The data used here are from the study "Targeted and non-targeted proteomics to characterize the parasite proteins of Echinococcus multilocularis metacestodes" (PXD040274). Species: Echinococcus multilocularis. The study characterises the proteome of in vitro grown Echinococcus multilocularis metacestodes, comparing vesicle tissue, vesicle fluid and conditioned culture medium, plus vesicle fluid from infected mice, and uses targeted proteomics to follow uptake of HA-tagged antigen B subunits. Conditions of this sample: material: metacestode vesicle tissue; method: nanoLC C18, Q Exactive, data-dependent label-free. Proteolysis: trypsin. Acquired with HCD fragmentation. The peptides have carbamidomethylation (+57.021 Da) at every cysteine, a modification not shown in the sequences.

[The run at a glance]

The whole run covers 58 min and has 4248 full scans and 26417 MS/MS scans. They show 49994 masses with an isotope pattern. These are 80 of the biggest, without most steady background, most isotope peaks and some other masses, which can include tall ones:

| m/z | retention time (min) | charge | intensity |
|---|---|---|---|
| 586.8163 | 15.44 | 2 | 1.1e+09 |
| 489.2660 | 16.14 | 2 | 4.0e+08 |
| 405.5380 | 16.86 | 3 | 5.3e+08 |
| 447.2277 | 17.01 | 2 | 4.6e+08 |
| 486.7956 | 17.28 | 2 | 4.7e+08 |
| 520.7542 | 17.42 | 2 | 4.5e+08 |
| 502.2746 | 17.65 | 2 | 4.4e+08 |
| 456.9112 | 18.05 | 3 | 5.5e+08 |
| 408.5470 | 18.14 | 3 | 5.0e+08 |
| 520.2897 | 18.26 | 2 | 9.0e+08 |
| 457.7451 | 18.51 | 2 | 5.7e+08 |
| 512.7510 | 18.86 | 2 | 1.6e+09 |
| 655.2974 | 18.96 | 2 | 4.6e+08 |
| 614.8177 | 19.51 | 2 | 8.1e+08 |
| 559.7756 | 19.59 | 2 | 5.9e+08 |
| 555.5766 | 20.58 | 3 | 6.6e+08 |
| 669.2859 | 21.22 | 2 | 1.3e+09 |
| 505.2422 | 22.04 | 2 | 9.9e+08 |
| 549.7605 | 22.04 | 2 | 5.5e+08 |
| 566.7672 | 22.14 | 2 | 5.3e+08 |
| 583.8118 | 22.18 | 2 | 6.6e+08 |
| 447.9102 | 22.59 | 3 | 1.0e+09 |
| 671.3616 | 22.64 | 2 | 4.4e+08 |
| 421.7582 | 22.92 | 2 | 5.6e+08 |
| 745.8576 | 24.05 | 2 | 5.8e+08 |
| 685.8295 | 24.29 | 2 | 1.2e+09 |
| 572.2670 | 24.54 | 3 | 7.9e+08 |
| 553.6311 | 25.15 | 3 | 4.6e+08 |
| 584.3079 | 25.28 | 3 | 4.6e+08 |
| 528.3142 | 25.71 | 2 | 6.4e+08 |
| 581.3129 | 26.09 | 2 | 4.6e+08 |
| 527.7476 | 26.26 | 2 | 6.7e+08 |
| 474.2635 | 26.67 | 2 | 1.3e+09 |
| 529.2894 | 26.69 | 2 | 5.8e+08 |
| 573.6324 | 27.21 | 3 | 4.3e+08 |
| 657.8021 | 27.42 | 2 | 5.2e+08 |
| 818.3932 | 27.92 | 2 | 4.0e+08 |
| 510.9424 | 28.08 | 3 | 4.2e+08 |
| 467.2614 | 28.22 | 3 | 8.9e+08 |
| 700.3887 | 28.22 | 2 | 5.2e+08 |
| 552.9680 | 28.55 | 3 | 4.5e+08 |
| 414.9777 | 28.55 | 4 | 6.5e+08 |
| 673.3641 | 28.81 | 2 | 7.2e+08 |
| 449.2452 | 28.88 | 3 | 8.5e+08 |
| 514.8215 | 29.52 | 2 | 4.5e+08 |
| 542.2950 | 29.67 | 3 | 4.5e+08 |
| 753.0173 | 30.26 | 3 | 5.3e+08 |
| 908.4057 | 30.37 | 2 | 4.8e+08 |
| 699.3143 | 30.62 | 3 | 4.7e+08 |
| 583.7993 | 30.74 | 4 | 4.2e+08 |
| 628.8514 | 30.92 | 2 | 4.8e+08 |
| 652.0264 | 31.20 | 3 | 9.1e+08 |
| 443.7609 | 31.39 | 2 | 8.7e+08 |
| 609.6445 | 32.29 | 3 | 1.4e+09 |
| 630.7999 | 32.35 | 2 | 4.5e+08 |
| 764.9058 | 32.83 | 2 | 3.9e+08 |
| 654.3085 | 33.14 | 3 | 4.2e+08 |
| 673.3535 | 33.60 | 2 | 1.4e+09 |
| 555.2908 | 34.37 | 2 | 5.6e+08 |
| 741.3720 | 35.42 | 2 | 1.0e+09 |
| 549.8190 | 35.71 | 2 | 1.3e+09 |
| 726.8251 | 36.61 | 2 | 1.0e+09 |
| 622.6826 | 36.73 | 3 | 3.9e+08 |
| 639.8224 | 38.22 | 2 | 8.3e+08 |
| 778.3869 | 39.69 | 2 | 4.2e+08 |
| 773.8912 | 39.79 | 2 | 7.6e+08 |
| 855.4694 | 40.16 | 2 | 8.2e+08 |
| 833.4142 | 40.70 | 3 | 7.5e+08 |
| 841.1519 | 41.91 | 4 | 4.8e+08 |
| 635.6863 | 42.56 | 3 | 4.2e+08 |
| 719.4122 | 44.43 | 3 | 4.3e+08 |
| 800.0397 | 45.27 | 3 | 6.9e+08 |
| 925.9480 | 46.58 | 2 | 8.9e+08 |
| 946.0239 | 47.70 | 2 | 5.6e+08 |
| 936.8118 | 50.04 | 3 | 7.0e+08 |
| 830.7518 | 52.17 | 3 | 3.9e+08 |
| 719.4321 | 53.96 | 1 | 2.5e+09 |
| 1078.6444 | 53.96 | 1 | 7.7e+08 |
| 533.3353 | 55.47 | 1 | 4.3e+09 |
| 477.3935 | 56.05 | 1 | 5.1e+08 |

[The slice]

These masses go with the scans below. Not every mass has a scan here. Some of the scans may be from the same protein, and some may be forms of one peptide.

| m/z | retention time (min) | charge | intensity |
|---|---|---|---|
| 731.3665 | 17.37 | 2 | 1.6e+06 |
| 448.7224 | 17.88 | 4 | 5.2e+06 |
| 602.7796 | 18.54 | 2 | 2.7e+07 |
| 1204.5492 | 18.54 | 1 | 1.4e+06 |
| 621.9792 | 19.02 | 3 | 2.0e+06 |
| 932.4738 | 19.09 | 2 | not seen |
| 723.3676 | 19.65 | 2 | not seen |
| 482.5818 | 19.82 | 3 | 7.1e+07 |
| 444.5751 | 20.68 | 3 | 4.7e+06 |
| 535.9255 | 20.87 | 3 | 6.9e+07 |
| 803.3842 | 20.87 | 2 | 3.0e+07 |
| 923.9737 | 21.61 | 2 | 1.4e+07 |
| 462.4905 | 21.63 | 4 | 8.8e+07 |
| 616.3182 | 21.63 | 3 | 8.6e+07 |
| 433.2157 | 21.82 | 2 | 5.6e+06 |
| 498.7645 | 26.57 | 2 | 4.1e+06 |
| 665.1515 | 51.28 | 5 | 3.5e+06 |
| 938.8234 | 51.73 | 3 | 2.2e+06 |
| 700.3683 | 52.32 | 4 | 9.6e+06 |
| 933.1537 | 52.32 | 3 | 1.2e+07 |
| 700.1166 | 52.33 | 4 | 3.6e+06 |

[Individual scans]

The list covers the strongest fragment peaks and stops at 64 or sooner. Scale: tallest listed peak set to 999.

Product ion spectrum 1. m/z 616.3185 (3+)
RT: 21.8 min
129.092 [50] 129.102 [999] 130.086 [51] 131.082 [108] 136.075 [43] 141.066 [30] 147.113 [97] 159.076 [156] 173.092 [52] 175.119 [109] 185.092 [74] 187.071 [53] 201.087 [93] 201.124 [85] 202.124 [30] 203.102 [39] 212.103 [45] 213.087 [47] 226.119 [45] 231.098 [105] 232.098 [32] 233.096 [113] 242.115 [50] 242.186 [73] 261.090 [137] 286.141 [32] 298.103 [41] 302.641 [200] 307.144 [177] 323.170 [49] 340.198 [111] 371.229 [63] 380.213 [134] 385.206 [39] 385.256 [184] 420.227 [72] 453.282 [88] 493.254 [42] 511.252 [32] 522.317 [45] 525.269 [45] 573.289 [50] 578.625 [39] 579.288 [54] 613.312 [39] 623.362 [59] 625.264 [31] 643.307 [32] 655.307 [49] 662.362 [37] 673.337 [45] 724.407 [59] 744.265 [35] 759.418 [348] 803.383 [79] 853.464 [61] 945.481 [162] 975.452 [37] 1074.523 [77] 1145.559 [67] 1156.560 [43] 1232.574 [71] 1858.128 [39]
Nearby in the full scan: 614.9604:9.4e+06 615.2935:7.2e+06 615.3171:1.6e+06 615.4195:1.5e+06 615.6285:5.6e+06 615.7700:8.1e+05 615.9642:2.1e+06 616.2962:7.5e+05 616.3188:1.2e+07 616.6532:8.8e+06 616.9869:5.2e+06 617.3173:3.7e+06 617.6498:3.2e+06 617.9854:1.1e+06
Sequence: LKEMLSAEGEPNKICK (prob. 99%)
Source protein: Heat shock protein 90 (EmuJ_000008700, A0A087VWA8)
Interpreted peaks:
- 129.102: y1-H2O
- 130.086: y1-NH3
- 147.113: y1
- 242.186: b2
- 307.144: y2
- 323.170: y5-NH3++
- 340.198: internal PNK
- 371.229: b3
- 380.213: y6++
- 420.227: y3
- 453.282: internal PNKI
- 573.289: y10++
- 578.625: y15+++
- 613.312: internal PNKIC
- 662.362: y5
- 673.337: y12++
- 759.418: y6
- 803.383: y14++
- 945.481: y8
- 1074.523: y9
- 1145.559: y10
Looks chimeric with: SATEVAEGDMQTTHPIR, 3+, precursor 614.96. Ions: b2 159.076, y1 175.119, y3 385.256, y4 522.317, y5 623.362, y6 724.407

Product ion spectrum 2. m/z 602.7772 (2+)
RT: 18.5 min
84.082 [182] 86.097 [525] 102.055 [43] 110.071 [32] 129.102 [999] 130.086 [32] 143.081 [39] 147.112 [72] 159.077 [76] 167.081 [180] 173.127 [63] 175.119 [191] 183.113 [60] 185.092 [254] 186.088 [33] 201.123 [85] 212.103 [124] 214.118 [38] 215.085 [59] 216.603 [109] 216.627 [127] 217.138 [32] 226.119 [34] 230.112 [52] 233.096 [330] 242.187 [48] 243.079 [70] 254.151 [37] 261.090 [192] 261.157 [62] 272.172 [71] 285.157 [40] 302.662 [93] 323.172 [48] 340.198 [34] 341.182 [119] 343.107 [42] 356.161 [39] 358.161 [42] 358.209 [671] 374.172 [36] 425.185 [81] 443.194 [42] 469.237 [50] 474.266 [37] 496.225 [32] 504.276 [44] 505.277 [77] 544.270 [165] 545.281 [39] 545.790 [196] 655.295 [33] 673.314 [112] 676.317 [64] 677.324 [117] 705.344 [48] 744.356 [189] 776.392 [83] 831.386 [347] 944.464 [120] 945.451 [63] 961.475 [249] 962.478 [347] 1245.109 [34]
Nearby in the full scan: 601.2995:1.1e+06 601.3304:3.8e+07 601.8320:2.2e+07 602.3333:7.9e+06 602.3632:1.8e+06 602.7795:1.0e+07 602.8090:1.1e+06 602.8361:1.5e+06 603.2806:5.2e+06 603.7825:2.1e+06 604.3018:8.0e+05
Sequence: EMLSAEGEPNK (prob. 99%)
Source protein: Heat shock protein 90 (EmuJ_000008700, A0A087VWA8)
Interpreted peaks:
- 84.082: imm. K-NH3
- 86.097: imm. L/I
- 102.055: a1
- 129.102: y1-H2O
- 130.086: y1-NH3
- 147.112: y1
- 159.077: internal SA
- 173.127: internal LS-CO
- 183.113: internal LS-H2O
- 201.123: internal LS
- 212.103: internal PN
- 233.096: a2
- 243.079: b2-H2O
- 261.090: b2
- 261.157: y2
- 340.198: y3-H2O
- 341.182: y3-NH3
- 356.161: b3-H2O
- 358.209: y3
- 374.172: b3
- 443.194: b4-H2O
- 469.237: y4-H2O
- 544.270: y5
- 655.295: y6-H2O
- 673.314: y6
- 744.356: y7
- 831.386: y8
- 944.464: y9

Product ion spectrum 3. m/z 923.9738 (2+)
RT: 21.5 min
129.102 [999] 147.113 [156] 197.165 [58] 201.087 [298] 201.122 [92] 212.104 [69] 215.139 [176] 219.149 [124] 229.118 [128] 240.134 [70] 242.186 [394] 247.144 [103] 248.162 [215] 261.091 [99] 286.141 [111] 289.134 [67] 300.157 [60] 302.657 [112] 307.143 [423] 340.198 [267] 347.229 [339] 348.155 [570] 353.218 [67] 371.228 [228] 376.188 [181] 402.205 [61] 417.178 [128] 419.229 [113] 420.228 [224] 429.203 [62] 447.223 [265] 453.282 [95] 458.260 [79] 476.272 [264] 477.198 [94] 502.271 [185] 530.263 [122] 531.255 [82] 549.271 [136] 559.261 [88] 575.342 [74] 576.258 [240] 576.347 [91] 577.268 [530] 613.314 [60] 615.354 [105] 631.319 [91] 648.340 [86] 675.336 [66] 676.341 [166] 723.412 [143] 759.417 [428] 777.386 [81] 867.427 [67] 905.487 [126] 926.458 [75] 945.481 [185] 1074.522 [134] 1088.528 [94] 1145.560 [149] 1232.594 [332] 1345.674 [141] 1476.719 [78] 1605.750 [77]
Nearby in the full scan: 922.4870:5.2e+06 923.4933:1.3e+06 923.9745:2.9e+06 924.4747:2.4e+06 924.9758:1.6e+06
Same neutral mass as scan 1, in a different charge state and at about the same time. Shared peaks include that scan's b3, y1, y2, y3, y6, y8, y9 and y10.
Sequence: LKEMLSAEGEPNKICK (prob. 99%)
Source protein: Heat shock protein 90 (EmuJ_000008700, A0A087VWA8)
Interpreted peaks:
- 129.102: y1-H2O
- 147.113: y1
- 242.186: b2
- 289.134: y2-H2O
- 307.143: y2
- 340.198: internal PNK
- 353.218: b3-H2O
- 371.228: b3
- 420.228: y3
- 453.282: internal PNKI
- 502.271: b4
- 613.314: internal PNKIC
- 615.354: b5
- 759.417: y6
- 867.427: y15++
- 945.481: y8
- 1074.522: y9
- 1088.528: b10
- 1145.560: y10
- 1232.594: y11
- 1345.674: y12
- 1476.719: y13
- 1605.750: y14

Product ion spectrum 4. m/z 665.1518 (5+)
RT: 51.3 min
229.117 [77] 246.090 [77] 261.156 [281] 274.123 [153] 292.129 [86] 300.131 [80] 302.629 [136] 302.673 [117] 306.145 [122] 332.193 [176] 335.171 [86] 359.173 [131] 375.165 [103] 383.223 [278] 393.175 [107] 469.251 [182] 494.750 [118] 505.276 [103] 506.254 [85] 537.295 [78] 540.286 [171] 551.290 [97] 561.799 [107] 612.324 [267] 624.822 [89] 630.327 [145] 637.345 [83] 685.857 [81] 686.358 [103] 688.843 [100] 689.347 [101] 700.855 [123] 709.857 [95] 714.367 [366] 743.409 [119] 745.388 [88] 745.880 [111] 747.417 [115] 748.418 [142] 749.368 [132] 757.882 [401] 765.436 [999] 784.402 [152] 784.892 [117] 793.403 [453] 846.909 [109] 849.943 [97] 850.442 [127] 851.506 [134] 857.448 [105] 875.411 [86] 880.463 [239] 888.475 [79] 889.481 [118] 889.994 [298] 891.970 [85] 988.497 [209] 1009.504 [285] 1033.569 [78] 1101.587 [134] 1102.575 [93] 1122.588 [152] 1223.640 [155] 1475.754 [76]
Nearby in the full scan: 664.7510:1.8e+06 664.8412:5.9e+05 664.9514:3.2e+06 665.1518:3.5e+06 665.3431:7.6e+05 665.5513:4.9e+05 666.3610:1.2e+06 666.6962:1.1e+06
Sequence: ICKDLINMLFSTALLASGFTLEDPKAHANK with an M+3 precursor (prob. 99%)
Source protein: Heat shock protein 90 (EmuJ_000008700, A0A087VWA8)
Interpreted peaks:
- 229.117: internal DL
- 246.090: internal NM
- 261.156: y2
- 274.123: b2
- 292.129: internal SGF
- 306.145: internal GFT
- 332.193: y3
- 359.173: internal INM
- 383.223: y7++
- 393.175: internal SGFT
- 469.251: y4
- 494.750: b8++
- 540.286: y5
- 551.290: b9++
- 561.799: y10++
- 612.324: y11++
- 624.822: b10++
- 630.327: b5
- 685.857: y12++
- 686.358: y12++ isotope
- 709.857: b12-H2O++
- 714.367: y13++
- 743.409: b6
- 745.388: b13-H2O++
- 745.880: b13-NH3++
- 748.418: y7-NH3
- 749.368: y14-NH3++
- 757.882: y14++
- 765.436: y7
- 784.402: y15-H2O++
- 784.892: y15-NH3++
- 793.403: y15++
- 849.943: y16++
- 850.442: y16++ isotope
- 857.448: b7
- 880.463: y8
- 988.497: b8
- 1009.504: y9
- 1101.587: b9
- 1122.588: y10
- 1223.640: y11

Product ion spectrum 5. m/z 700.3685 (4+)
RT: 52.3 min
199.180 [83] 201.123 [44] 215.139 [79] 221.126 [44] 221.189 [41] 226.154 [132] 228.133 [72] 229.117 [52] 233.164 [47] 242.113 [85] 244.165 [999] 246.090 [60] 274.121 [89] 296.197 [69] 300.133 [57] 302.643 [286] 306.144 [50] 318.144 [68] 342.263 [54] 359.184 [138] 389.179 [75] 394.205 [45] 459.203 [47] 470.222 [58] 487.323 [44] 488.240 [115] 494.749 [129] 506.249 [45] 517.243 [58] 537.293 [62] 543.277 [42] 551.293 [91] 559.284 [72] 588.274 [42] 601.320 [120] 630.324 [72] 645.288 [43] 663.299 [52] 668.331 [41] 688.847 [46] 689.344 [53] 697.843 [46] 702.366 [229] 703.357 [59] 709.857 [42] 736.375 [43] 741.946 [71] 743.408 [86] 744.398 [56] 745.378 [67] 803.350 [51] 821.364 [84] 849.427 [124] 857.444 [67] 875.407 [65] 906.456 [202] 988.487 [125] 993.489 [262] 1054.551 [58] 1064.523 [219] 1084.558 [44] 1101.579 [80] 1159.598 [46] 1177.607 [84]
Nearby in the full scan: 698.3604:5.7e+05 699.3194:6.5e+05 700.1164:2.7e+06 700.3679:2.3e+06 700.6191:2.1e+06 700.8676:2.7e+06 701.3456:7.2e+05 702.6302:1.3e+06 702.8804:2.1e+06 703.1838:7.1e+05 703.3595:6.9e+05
Sequence: ICKDLINMLFSTALLASGFTLEDPK with an M+1 precursor (prob. 99%)
Source protein: Heat shock protein 90 (EmuJ_000008700, A0A087VWA8)
Interpreted peaks:
- 201.123: internal DL-CO
- 215.139: internal TL
- 226.154: y2-H2O
- 228.133: internal IN
- 229.117: internal DL
- 244.165: y2
- 246.090: internal NM
- 274.121: b2
- 306.144: internal GFT
- 470.222: y4-H2O
- 488.240: y4
- 494.749: b8++
- 517.243: b4
- 551.293: b9++
- 601.320: y5
- 630.324: b5
- 668.331: b11++
- 702.366: y6
- 709.857: b12-H2O++
- 743.408: b6
- 745.378: b13-H2O++
- 849.427: y7
- 857.444: b7
- 906.456: y8
- 988.487: b8
- 993.489: y9
- 1064.523: y10
- 1084.558: y20++
- 1101.579: b9
- 1159.598: y11-H2O
- 1177.607: y11

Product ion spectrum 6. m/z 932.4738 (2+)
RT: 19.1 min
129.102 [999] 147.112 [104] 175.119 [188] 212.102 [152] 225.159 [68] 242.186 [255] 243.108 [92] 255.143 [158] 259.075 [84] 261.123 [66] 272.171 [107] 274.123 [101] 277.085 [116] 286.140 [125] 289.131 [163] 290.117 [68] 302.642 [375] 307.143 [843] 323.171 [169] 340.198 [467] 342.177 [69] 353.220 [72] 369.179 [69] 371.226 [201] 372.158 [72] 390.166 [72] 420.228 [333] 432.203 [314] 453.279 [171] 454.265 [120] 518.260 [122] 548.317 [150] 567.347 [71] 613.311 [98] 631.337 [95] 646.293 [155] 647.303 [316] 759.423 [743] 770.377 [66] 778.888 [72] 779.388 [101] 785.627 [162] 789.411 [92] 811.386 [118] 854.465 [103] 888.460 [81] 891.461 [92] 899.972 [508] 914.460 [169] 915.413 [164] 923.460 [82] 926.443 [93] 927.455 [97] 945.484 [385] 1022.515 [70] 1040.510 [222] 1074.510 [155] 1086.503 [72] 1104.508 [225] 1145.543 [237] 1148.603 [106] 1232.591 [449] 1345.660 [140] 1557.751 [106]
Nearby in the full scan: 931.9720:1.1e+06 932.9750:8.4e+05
Sequence: LKEM[+15.9949]LSAEGEPNKICK with an M+1 precursor (prob. 99%)
Source protein: Heat shock protein 90 (EmuJ_000008700, A0A087VWA8)
Interpreted peaks:
- 129.102: y1-H2O
- 147.112: y1
- 212.102: internal PN
- 225.159: b2-NH3
- 242.186: b2
- 259.075: internal EM[+15.9949]-H2O
- 261.123: internal M[+15.9949]L
- 277.085: internal EM[+15.9949]
- 289.131: y2-H2O
- 290.117: y2-NH3
- 307.143: y2
- 340.198: internal PNK
- 353.220: b3-H2O
- 371.226: b3
- 372.158: internal EM[+15.9949]L-H2O
- 390.166: internal EM[+15.9949]L
- 420.228: y3
- 453.279: internal PNKI
- 454.265: b4-CH4SO
- 518.260: b4
- 548.317: y4
- 567.347: b5-CH4SO
- 613.311: internal PNKIC
- 631.337: b5
- 759.423: y6
- 770.377: b14-NH3++
- 778.888: b14++
- 779.388: b14++ isotope
- 789.411: b7
- 811.386: y14++
- 888.460: y7
- 923.460: parent-NH3++
- 927.455: y8-H2O
- 945.484: y8
- 1074.510: y9
- 1086.503: b10-H2O
- 1104.508: b10
- 1145.543: y10
- 1232.591: y11
- 1345.660: y12
- 1557.751: y14-CH4SO

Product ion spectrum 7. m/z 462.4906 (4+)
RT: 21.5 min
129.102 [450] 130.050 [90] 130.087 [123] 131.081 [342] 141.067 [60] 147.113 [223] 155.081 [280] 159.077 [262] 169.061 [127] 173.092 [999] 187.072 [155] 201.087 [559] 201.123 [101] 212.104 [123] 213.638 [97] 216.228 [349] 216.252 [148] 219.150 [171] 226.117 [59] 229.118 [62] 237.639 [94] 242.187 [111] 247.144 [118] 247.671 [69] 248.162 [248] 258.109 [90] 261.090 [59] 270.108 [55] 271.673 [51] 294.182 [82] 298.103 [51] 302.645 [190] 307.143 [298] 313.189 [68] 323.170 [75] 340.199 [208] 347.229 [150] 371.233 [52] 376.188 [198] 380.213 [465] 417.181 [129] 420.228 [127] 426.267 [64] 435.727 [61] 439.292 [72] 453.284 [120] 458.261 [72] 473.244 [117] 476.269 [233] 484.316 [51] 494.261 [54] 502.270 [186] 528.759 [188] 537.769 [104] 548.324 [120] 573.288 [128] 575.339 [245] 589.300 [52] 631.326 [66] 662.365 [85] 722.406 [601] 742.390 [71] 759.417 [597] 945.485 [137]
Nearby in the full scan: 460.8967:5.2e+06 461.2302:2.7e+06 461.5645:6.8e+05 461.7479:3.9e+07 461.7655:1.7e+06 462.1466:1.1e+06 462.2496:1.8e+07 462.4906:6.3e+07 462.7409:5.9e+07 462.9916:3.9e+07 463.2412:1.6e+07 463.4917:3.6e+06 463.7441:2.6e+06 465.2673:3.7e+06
Same neutral mass as scan 3, at another charge and at about the same time. Recurring here: that scan's b2, b3, b4, y1, y2, y3, y6 and y8.
Sequence: LKEMLSAEGEPNKICK (prob. 99%)
Source protein: Heat shock protein 90 (EmuJ_000008700, A0A087VWA8)
Interpreted peaks:
- 129.102: y1-H2O
- 130.087: y1-NH3
- 147.113: y1
- 242.187: b2
- 258.109: internal AEG
- 307.143: y2
- 323.170: y5-NH3++
- 340.199: internal PNK
- 371.233: b3
- 380.213: y6++
- 420.228: y3
- 435.727: y7-H2O++
- 453.284: internal PNKI
- 473.244: y8++
- 502.270: b4
- 528.759: y9-H2O++
- 537.769: y9++
- 548.324: y4
- 573.288: y10++
- 662.365: y5
- 742.390: y6-NH3
- 759.417: y6
- 945.485: y8

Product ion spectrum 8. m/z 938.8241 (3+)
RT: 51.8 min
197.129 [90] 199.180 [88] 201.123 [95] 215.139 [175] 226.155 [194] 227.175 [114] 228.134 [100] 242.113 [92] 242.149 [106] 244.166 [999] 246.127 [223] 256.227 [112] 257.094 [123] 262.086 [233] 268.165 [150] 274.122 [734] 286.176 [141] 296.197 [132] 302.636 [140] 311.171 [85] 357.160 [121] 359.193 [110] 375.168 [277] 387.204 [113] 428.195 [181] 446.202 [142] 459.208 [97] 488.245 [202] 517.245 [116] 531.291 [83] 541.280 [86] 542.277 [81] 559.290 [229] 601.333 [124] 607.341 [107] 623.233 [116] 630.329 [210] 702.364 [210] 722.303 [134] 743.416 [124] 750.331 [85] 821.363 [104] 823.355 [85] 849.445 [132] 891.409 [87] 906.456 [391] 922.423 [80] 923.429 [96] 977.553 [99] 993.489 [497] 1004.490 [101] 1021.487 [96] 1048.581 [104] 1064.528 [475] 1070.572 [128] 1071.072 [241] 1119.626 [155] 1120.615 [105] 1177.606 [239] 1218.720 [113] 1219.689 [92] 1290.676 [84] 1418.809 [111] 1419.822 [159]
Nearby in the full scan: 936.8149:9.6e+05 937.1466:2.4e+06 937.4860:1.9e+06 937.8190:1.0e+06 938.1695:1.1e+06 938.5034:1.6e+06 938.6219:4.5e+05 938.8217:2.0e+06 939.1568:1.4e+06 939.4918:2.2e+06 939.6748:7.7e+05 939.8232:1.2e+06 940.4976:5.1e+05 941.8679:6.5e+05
Sequence: ICKDLINM[+15.9949]LFSTALLASGFTLEDPK with an M+1 precursor (prob. 99%)
Source protein: Heat shock protein 90 (EmuJ_000008700, A0A087VWA8)
Interpreted peaks:
- 197.129: internal TL-H2O
- 199.180: internal LI-CO
- 215.139: internal TL
- 226.155: y2-H2O
- 227.175: internal LI
- 228.134: internal IN
- 244.166: y2
- 246.127: a2
- 262.086: internal NM[+15.9949]
- 268.165: internal TAL-H2O
- 274.122: b2
- 286.176: internal TAL
- 359.193: y3
- 375.168: internal INM[+15.9949]
- 459.208: internal TLED
- 488.245: y9-H2O++
- 517.245: b4
- 559.290: b9++
- 630.329: b5
- 702.364: y6
- 743.416: b6
- 849.445: y7
- 906.456: y8
- 993.489: y9
- 1004.490: b8
- 1064.528: y10
- 1177.606: y11

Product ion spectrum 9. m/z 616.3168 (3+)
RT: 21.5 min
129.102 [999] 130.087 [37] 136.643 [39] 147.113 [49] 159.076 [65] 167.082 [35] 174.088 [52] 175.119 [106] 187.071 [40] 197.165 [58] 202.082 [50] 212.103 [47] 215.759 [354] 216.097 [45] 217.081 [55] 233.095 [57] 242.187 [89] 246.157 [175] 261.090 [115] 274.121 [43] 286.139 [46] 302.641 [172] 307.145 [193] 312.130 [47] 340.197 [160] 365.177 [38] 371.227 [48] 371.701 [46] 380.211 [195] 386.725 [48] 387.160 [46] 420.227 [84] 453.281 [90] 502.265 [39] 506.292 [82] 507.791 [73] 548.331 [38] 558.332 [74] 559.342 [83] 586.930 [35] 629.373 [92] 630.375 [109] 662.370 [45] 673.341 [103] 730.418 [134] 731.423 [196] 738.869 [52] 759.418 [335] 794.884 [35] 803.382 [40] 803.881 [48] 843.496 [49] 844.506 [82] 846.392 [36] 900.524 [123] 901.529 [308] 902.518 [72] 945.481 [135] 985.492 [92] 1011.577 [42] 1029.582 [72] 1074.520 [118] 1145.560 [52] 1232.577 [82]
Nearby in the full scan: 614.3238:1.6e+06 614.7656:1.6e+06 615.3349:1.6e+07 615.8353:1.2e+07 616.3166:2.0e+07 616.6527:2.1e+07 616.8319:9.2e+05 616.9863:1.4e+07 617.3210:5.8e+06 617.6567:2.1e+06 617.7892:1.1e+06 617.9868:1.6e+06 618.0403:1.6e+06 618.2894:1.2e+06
The same neutral mass as scan 3, in a different charge state and at about the same time. Shared peaks include that scan's y1, y2, y3, y6, y8, y9, y10 and y11.
Sequence: LKEMLSAEGEPNKICK (prob. 99%)
Source protein: Heat shock protein 90 (EmuJ_000008700, A0A087VWA8)
Interpreted peaks:
- 129.102: y1-H2O
- 130.087: y1-NH3
- 147.113: y1
- 242.187: b2
- 307.145: y2
- 340.197: internal PNK
- 371.227: b3
- 371.701: y6-NH3++
- 380.211: y6++
- 420.227: y3
- 453.281: internal PNKI
- 502.265: b4
- 548.331: y4
- 662.370: y5
- 673.341: y12++
- 738.869: y13++
- 759.418: y6
- 794.884: y14-NH3++
- 803.382: y14++
- 803.881: y14++ isotope
- 945.481: y8
- 1074.520: y9
- 1145.560: y10
- 1232.577: y11
Looks chimeric with: NSQGLTAAQIAR, 2+, precursor 615.34. Ions: y1 175.119, b2 202.082, y2 246.157, b4 387.160, y5 558.332, y6 629.373, y7 730.418, y9 900.524

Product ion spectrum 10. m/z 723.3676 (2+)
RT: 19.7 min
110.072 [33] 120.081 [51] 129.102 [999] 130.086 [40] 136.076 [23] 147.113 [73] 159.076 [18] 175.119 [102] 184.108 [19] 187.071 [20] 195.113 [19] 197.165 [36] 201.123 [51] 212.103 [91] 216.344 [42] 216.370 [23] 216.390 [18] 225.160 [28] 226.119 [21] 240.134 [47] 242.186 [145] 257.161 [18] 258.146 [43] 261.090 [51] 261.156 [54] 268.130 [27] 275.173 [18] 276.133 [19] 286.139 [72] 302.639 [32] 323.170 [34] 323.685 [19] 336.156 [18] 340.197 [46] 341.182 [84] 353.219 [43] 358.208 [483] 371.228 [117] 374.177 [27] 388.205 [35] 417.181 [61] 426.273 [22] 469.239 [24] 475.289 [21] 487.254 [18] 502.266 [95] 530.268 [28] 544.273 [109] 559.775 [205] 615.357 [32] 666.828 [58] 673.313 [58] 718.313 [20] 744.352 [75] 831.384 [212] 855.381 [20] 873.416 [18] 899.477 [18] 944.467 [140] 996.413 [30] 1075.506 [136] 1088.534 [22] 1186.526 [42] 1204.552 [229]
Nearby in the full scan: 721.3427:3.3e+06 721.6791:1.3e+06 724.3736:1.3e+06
Compared with scan 2, the neutral mass is about 241.18 Da heavier. Shared peaks include that scan's y1, y2, y3, y5, y6, y7, y8 and y9. Moved by the same mass: that scan's b2 to 502.266 (b4 here), b3 to 615.357 (b5 here).
Sequence: LKEMLSAEGEPNK (prob. 99%)
Source protein: Heat shock protein 90 (EmuJ_000008700, A0A087VWA8)
Interpreted peaks:
- 129.102: y1-H2O
- 130.086: y1-NH3
- 147.113: y1
- 159.076: internal SA
- 184.108: internal PN-CO
- 187.071: internal EG
- 201.123: internal LS
- 212.103: internal PN
- 225.160: b2-NH3
- 240.134: internal KE-H2O
- 242.186: b2
- 258.146: internal KE
- 261.090: internal EM
- 261.156: y2
- 340.197: y3-H2O
- 341.182: y3-NH3
- 353.219: b3-H2O
- 358.208: y3
- 371.228: b3
- 374.177: internal EML
- 469.239: y4-H2O
- 487.254: y4
- 502.266: b4
- 544.273: y5
- 615.357: b5
- 666.828: y12++
- 673.313: y6
- 744.352: y7
- 831.384: y8
- 944.467: y9
- 1075.506: y10
- 1088.534: b10
- 1204.552: y11

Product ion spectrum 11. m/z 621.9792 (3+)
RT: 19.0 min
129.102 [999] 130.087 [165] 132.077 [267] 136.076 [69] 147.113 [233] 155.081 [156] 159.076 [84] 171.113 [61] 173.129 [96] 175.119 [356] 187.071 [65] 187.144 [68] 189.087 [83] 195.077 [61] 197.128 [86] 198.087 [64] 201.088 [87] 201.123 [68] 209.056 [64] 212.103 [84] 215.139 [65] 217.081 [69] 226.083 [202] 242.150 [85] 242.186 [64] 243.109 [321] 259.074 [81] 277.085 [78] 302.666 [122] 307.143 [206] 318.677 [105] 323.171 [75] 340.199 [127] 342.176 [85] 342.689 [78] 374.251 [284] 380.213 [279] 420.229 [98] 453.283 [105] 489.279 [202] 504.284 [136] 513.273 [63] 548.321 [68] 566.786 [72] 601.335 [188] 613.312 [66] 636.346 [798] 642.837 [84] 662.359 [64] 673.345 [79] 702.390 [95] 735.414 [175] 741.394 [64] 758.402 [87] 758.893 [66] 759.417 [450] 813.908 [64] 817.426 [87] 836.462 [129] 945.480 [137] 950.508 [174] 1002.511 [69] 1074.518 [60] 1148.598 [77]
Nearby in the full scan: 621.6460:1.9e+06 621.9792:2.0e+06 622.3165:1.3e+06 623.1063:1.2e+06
Sequence: LKEM[+15.9949]LSAEGEPNKICK with an M+1 precursor (prob. 90%)
Source protein: Heat shock protein 90 (EmuJ_000008700, A0A087VWA8)
Interpreted peaks:
- 129.102: y1-H2O
- 130.087: y1-NH3
- 147.113: y1
- 242.186: b2
- 307.143: y2
- 323.171: y5-NH3++
- 340.199: internal PNK
- 380.213: y6++
- 420.229: y3
- 453.283: internal PNKI
- 548.321: y4
- 613.312: internal PNKIC
- 662.359: y5
- 673.345: y12++
- 759.417: y6
- 945.480: y8
- 1074.518: y9

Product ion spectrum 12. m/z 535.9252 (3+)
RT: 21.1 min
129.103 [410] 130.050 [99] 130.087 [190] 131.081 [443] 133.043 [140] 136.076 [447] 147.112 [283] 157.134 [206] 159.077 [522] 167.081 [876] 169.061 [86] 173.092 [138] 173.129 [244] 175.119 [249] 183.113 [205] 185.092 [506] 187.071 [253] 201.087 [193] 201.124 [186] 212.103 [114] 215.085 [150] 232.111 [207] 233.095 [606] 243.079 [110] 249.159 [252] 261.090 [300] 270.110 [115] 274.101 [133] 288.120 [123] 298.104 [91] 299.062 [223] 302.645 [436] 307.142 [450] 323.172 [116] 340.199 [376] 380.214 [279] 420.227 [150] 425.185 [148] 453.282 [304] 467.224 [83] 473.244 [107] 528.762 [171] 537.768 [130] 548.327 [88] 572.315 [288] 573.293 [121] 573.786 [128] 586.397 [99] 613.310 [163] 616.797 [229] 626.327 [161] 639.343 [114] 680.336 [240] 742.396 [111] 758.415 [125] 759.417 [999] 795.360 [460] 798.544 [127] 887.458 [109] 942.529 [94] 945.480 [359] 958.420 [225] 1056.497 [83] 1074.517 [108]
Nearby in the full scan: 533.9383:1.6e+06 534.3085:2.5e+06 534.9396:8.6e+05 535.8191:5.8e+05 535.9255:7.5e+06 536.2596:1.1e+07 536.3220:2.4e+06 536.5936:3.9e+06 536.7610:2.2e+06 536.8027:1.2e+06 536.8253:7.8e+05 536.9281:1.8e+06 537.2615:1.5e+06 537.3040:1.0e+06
Relative to scan 9, the neutral mass is about 241.17 Da lighter. The peaks in common include scan 9's y1, y2, y3, y4, y6, y6++, y8 and y9. Moved by the same mass: that scan's b4 to 261.090 (b2 here).
Sequence: EMLSAEGEPNKICK (prob. 99%)
Source protein: Heat shock protein 90 (EmuJ_000008700, A0A087VWA8)
Interpreted peaks:
- 129.103: y1-H2O
- 130.087: y1-NH3
- 133.043: imm. C(cam)
- 147.112: y1
- 233.095: a2
- 243.079: b2-H2O
- 261.090: b2
- 270.110: internal SAE-H2O
- 288.120: internal SAE
- 307.142: y2
- 323.172: y5-NH3++
- 340.199: internal PNK
- 380.214: y6++
- 420.227: y3
- 453.282: internal PNKI
- 473.244: y8++
- 528.762: y9-H2O++
- 537.768: y9++
- 548.327: y4
- 573.293: y10++
- 613.310: internal PNKIC
- 616.797: y11++
- 742.396: y6-NH3
- 759.417: y6
- 945.480: y8
- 1056.497: y9-H2O
- 1074.517: y9

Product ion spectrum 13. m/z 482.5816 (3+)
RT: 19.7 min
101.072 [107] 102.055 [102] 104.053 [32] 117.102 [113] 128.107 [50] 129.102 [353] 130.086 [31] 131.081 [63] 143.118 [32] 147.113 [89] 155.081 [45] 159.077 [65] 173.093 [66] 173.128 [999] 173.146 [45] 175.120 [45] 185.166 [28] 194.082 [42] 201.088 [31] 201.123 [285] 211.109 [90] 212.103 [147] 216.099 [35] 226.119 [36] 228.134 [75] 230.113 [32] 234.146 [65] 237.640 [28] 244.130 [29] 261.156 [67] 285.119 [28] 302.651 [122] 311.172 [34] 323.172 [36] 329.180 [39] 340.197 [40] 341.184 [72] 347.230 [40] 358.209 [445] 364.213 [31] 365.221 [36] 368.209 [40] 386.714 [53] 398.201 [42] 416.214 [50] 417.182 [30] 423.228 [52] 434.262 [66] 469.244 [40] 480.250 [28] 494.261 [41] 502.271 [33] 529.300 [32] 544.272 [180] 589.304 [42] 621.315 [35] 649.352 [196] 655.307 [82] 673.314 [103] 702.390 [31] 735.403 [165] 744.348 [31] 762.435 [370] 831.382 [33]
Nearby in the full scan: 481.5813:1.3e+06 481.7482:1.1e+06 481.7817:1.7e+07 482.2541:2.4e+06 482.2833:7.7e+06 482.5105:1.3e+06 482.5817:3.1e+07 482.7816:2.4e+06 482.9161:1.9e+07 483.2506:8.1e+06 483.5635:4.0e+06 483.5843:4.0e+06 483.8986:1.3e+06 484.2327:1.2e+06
Same neutral mass as scan 10, at another charge and at about the same time. The peaks in common include that scan's b4, y1, y2, y3, y5, y6, y7 and y8.
Sequence: LKEMLSAEGEPNK (prob. 99%)
Source protein: Heat shock protein 90 (EmuJ_000008700, A0A087VWA8)
Interpreted peaks:
- 102.055: imm. E
- 104.053: imm. M
- 129.102: y1-H2O
- 130.086: y1-NH3
- 131.081: y2++
- 147.113: y1
- 244.130: y4++
- 261.156: y2
- 340.197: y3-H2O
- 341.184: y3-NH3
- 358.209: y3
- 469.244: y4-H2O
- 480.250: b9++
- 502.271: b4
- 544.272: y5
- 655.307: y6-H2O
- 673.314: y6
- 702.390: b6
- 744.348: y7
- 831.382: y8

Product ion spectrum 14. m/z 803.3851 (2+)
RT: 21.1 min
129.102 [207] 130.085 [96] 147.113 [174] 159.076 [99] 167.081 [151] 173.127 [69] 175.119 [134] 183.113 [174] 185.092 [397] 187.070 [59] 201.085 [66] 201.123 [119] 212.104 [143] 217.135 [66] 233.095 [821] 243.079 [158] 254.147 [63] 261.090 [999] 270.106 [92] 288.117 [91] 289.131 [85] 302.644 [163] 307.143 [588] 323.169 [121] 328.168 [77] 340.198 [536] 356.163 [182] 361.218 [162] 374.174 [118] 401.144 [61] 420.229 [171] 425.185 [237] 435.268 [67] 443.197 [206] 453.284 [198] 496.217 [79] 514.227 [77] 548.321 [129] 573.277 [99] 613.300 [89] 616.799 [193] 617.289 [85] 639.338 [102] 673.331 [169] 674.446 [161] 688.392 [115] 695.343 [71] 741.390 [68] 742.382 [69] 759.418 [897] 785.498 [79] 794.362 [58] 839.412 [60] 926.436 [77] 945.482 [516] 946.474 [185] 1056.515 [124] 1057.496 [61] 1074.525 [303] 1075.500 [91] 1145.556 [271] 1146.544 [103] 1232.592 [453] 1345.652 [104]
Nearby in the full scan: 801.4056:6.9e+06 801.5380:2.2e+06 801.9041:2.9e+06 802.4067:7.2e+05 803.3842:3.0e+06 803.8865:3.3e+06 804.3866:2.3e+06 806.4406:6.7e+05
The same neutral mass as scan 12, in a different charge state and at about the same time. The peaks in common include that scan's y1, y2, y3, y4, y6, y8, y9 and y11++.
Sequence: EMLSAEGEPNKICK (prob. 99%)
Source protein: Heat shock protein 90 (EmuJ_000008700, A0A087VWA8)
Interpreted peaks:
- 129.102: y1-H2O
- 130.085: y1-NH3
- 147.113: y1
- 159.076: internal SA
- 173.127: internal LS-CO
- 183.113: internal LS-H2O
- 187.070: internal EG
- 201.085: internal AE
- 201.123: internal LS
- 212.104: internal PN
- 233.095: a2
- 243.079: b2-H2O
- 261.090: b2
- 270.106: internal SAE-H2O
- 288.117: internal SAE
- 289.131: y2-H2O
- 307.143: y2
- 340.198: internal PNK
- 356.163: b3-H2O
- 374.174: b3
- 420.229: y3
- 443.197: b4-H2O
- 453.284: internal PNKI
- 514.227: b5-H2O
- 548.321: y4
- 616.799: y11++
- 759.418: y6
- 945.482: y8
- 1056.515: y9-H2O
- 1057.496: y9-NH3
- 1074.525: y9
- 1145.556: y10
- 1232.592: y11

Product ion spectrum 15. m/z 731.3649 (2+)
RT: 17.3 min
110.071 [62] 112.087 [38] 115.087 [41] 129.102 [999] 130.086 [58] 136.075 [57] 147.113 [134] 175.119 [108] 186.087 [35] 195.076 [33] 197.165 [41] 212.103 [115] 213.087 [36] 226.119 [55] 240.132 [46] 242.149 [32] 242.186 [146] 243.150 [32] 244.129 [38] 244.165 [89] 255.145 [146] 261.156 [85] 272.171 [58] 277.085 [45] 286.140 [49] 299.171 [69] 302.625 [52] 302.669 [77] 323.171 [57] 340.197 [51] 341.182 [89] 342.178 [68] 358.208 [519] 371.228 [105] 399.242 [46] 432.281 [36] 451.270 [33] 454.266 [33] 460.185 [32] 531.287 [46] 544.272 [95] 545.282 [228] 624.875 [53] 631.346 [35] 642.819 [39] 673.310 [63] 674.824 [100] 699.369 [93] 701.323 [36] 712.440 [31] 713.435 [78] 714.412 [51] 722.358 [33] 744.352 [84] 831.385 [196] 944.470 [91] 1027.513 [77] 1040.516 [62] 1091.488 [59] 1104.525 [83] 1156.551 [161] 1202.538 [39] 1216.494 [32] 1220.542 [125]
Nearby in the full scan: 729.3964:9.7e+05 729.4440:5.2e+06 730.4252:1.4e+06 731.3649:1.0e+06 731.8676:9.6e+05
Compared with scan 13, this peptide measures about 15.99 Da heavier. The peaks in common include that scan's y1, y2, y3, y5, y6, y7 and y8.
Sequence: LKEM[+15.9949]LSAEGEPNK (prob. 99%)
Source protein: Heat shock protein 90 (EmuJ_000008700, A0A087VWA8)
Interpreted peaks:
- 129.102: y1-H2O
- 130.086: y1-NH3
- 147.113: y1
- 242.186: b2
- 244.129: y2-NH3
- 261.156: y2
- 340.197: y3-H2O
- 341.182: y3-NH3
- 358.208: y3
- 371.228: b3
- 454.266: b4-CH4SO
- 544.272: y5
- 631.346: b5
- 673.310: y6
- 674.824: y12++
- 699.369: parent-CH4SO++
- 722.358: parent-H2O++
- 744.352: y7
- 831.385: y8
- 944.470: y9
- 1104.525: b10
- 1156.551: y11-CH4SO
- 1202.538: y11-H2O
- 1220.542: y11

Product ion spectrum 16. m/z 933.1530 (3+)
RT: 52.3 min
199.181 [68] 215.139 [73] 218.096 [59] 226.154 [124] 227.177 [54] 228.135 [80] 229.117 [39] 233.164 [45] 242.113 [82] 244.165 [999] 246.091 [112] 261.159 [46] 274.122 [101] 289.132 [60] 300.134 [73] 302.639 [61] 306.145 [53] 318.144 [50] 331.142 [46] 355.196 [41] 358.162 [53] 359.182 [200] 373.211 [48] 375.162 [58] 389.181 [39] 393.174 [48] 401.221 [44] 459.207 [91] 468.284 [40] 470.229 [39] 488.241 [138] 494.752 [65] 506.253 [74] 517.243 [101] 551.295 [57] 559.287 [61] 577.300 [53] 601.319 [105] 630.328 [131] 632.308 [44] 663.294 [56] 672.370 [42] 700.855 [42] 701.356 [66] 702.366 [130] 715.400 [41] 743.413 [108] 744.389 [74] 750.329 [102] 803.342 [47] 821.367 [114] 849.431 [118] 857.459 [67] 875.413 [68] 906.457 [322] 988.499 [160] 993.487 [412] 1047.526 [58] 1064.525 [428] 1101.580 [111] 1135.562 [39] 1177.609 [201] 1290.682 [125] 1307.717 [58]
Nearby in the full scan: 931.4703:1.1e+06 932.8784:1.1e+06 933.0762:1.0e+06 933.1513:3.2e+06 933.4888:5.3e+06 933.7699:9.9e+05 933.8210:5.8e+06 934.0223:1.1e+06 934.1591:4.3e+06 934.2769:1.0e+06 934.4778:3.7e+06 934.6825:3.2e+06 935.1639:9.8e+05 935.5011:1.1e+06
Sequence: ICKDLINMLFSTALLASGFTLEDPK (prob. 98%)
Source protein: Heat shock protein 90 (EmuJ_000008700, A0A087VWA8)
Interpreted peaks:
- 199.181: internal LI-CO
- 215.139: internal TL
- 218.096: internal NM-CO
- 226.154: y2-H2O
- 227.177: internal LI
- 228.135: internal IN
- 229.117: internal DL
- 233.164: internal LF-CO
- 244.165: y2
- 246.091: internal NM
- 261.159: internal LF
- 274.122: b2
- 289.132: internal CK
- 306.145: internal GFT
- 358.162: internal LED
- 373.211: internal STAL
- 393.174: internal SGFT
- 459.207: internal TLED
- 470.229: y4-H2O
- 494.752: b8++
- 517.243: b4
- 551.295: b9++
- 601.319: y5
- 630.328: b5
- 672.370: y13-H2O++
- 702.366: y6
- 743.413: b6
- 849.431: y7
- 857.459: b7
- 906.457: y8
- 988.499: b8
- 993.487: y9
- 1064.525: y10
- 1101.580: b9
- 1177.609: y11
- 1290.682: y12

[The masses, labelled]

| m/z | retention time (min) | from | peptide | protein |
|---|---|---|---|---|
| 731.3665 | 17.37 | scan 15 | LKEM[+15.9949]LSAEGEPNK | Heat shock protein 90 (A0A087VWA8) |
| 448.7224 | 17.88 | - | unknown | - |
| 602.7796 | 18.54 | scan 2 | EMLSAEGEPNK | Heat shock protein 90 (A0A087VWA8) |
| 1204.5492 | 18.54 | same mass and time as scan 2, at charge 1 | EMLSAEGEPNK | Heat shock protein 90 (A0A087VWA8) |
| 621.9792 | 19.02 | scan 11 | LKEM[+15.9949]LSAEGEPNKICK with an M+1 precursor | Heat shock protein 90 (A0A087VWA8) |
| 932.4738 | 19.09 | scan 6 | LKEM[+15.9949]LSAEGEPNKICK with an M+1 precursor | Heat shock protein 90 (A0A087VWA8) |
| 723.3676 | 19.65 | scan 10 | LKEMLSAEGEPNK | Heat shock protein 90 (A0A087VWA8) |
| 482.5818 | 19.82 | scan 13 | LKEMLSAEGEPNK | Heat shock protein 90 (A0A087VWA8) |
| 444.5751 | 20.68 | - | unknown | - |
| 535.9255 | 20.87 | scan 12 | EMLSAEGEPNKICK | Heat shock protein 90 (A0A087VWA8) |
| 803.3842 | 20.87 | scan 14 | EMLSAEGEPNKICK | Heat shock protein 90 (A0A087VWA8) |
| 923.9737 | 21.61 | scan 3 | LKEMLSAEGEPNKICK | Heat shock protein 90 (A0A087VWA8) |
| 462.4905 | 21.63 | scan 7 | LKEMLSAEGEPNKICK | Heat shock protein 90 (A0A087VWA8) |
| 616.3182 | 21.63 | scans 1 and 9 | LKEMLSAEGEPNKICK | Heat shock protein 90 (A0A087VWA8) |
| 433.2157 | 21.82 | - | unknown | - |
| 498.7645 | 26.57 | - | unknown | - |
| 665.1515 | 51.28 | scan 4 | ICKDLINMLFSTALLASGFTLEDPKAHANK with an M+3 precursor | Heat shock protein 90 (A0A087VWA8) |
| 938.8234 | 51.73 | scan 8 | ICKDLINM[+15.9949]LFSTALLASGFTLEDPK with an M+1 precursor | Heat shock protein 90 (A0A087VWA8) |
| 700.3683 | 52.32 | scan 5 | ICKDLINMLFSTALLASGFTLEDPK with an M+1 precursor | Heat shock protein 90 (A0A087VWA8) |
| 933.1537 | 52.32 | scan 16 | ICKDLINMLFSTALLASGFTLEDPK | Heat shock protein 90 (A0A087VWA8) |
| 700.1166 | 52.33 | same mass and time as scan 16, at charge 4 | ICKDLINMLFSTALLASGFTLEDPK | Heat shock protein 90 (A0A087VWA8) |

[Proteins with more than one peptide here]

- Scans 1, 2, 3, 4, 5, 6, 7, 8, 9, 10, 11, 12, 13, 14, 15 and 16: 6 peptides of Heat shock protein 90 (EmuJ_000008700, A0A087VWA8). These scans cover residues 126-168 of its 214 residues.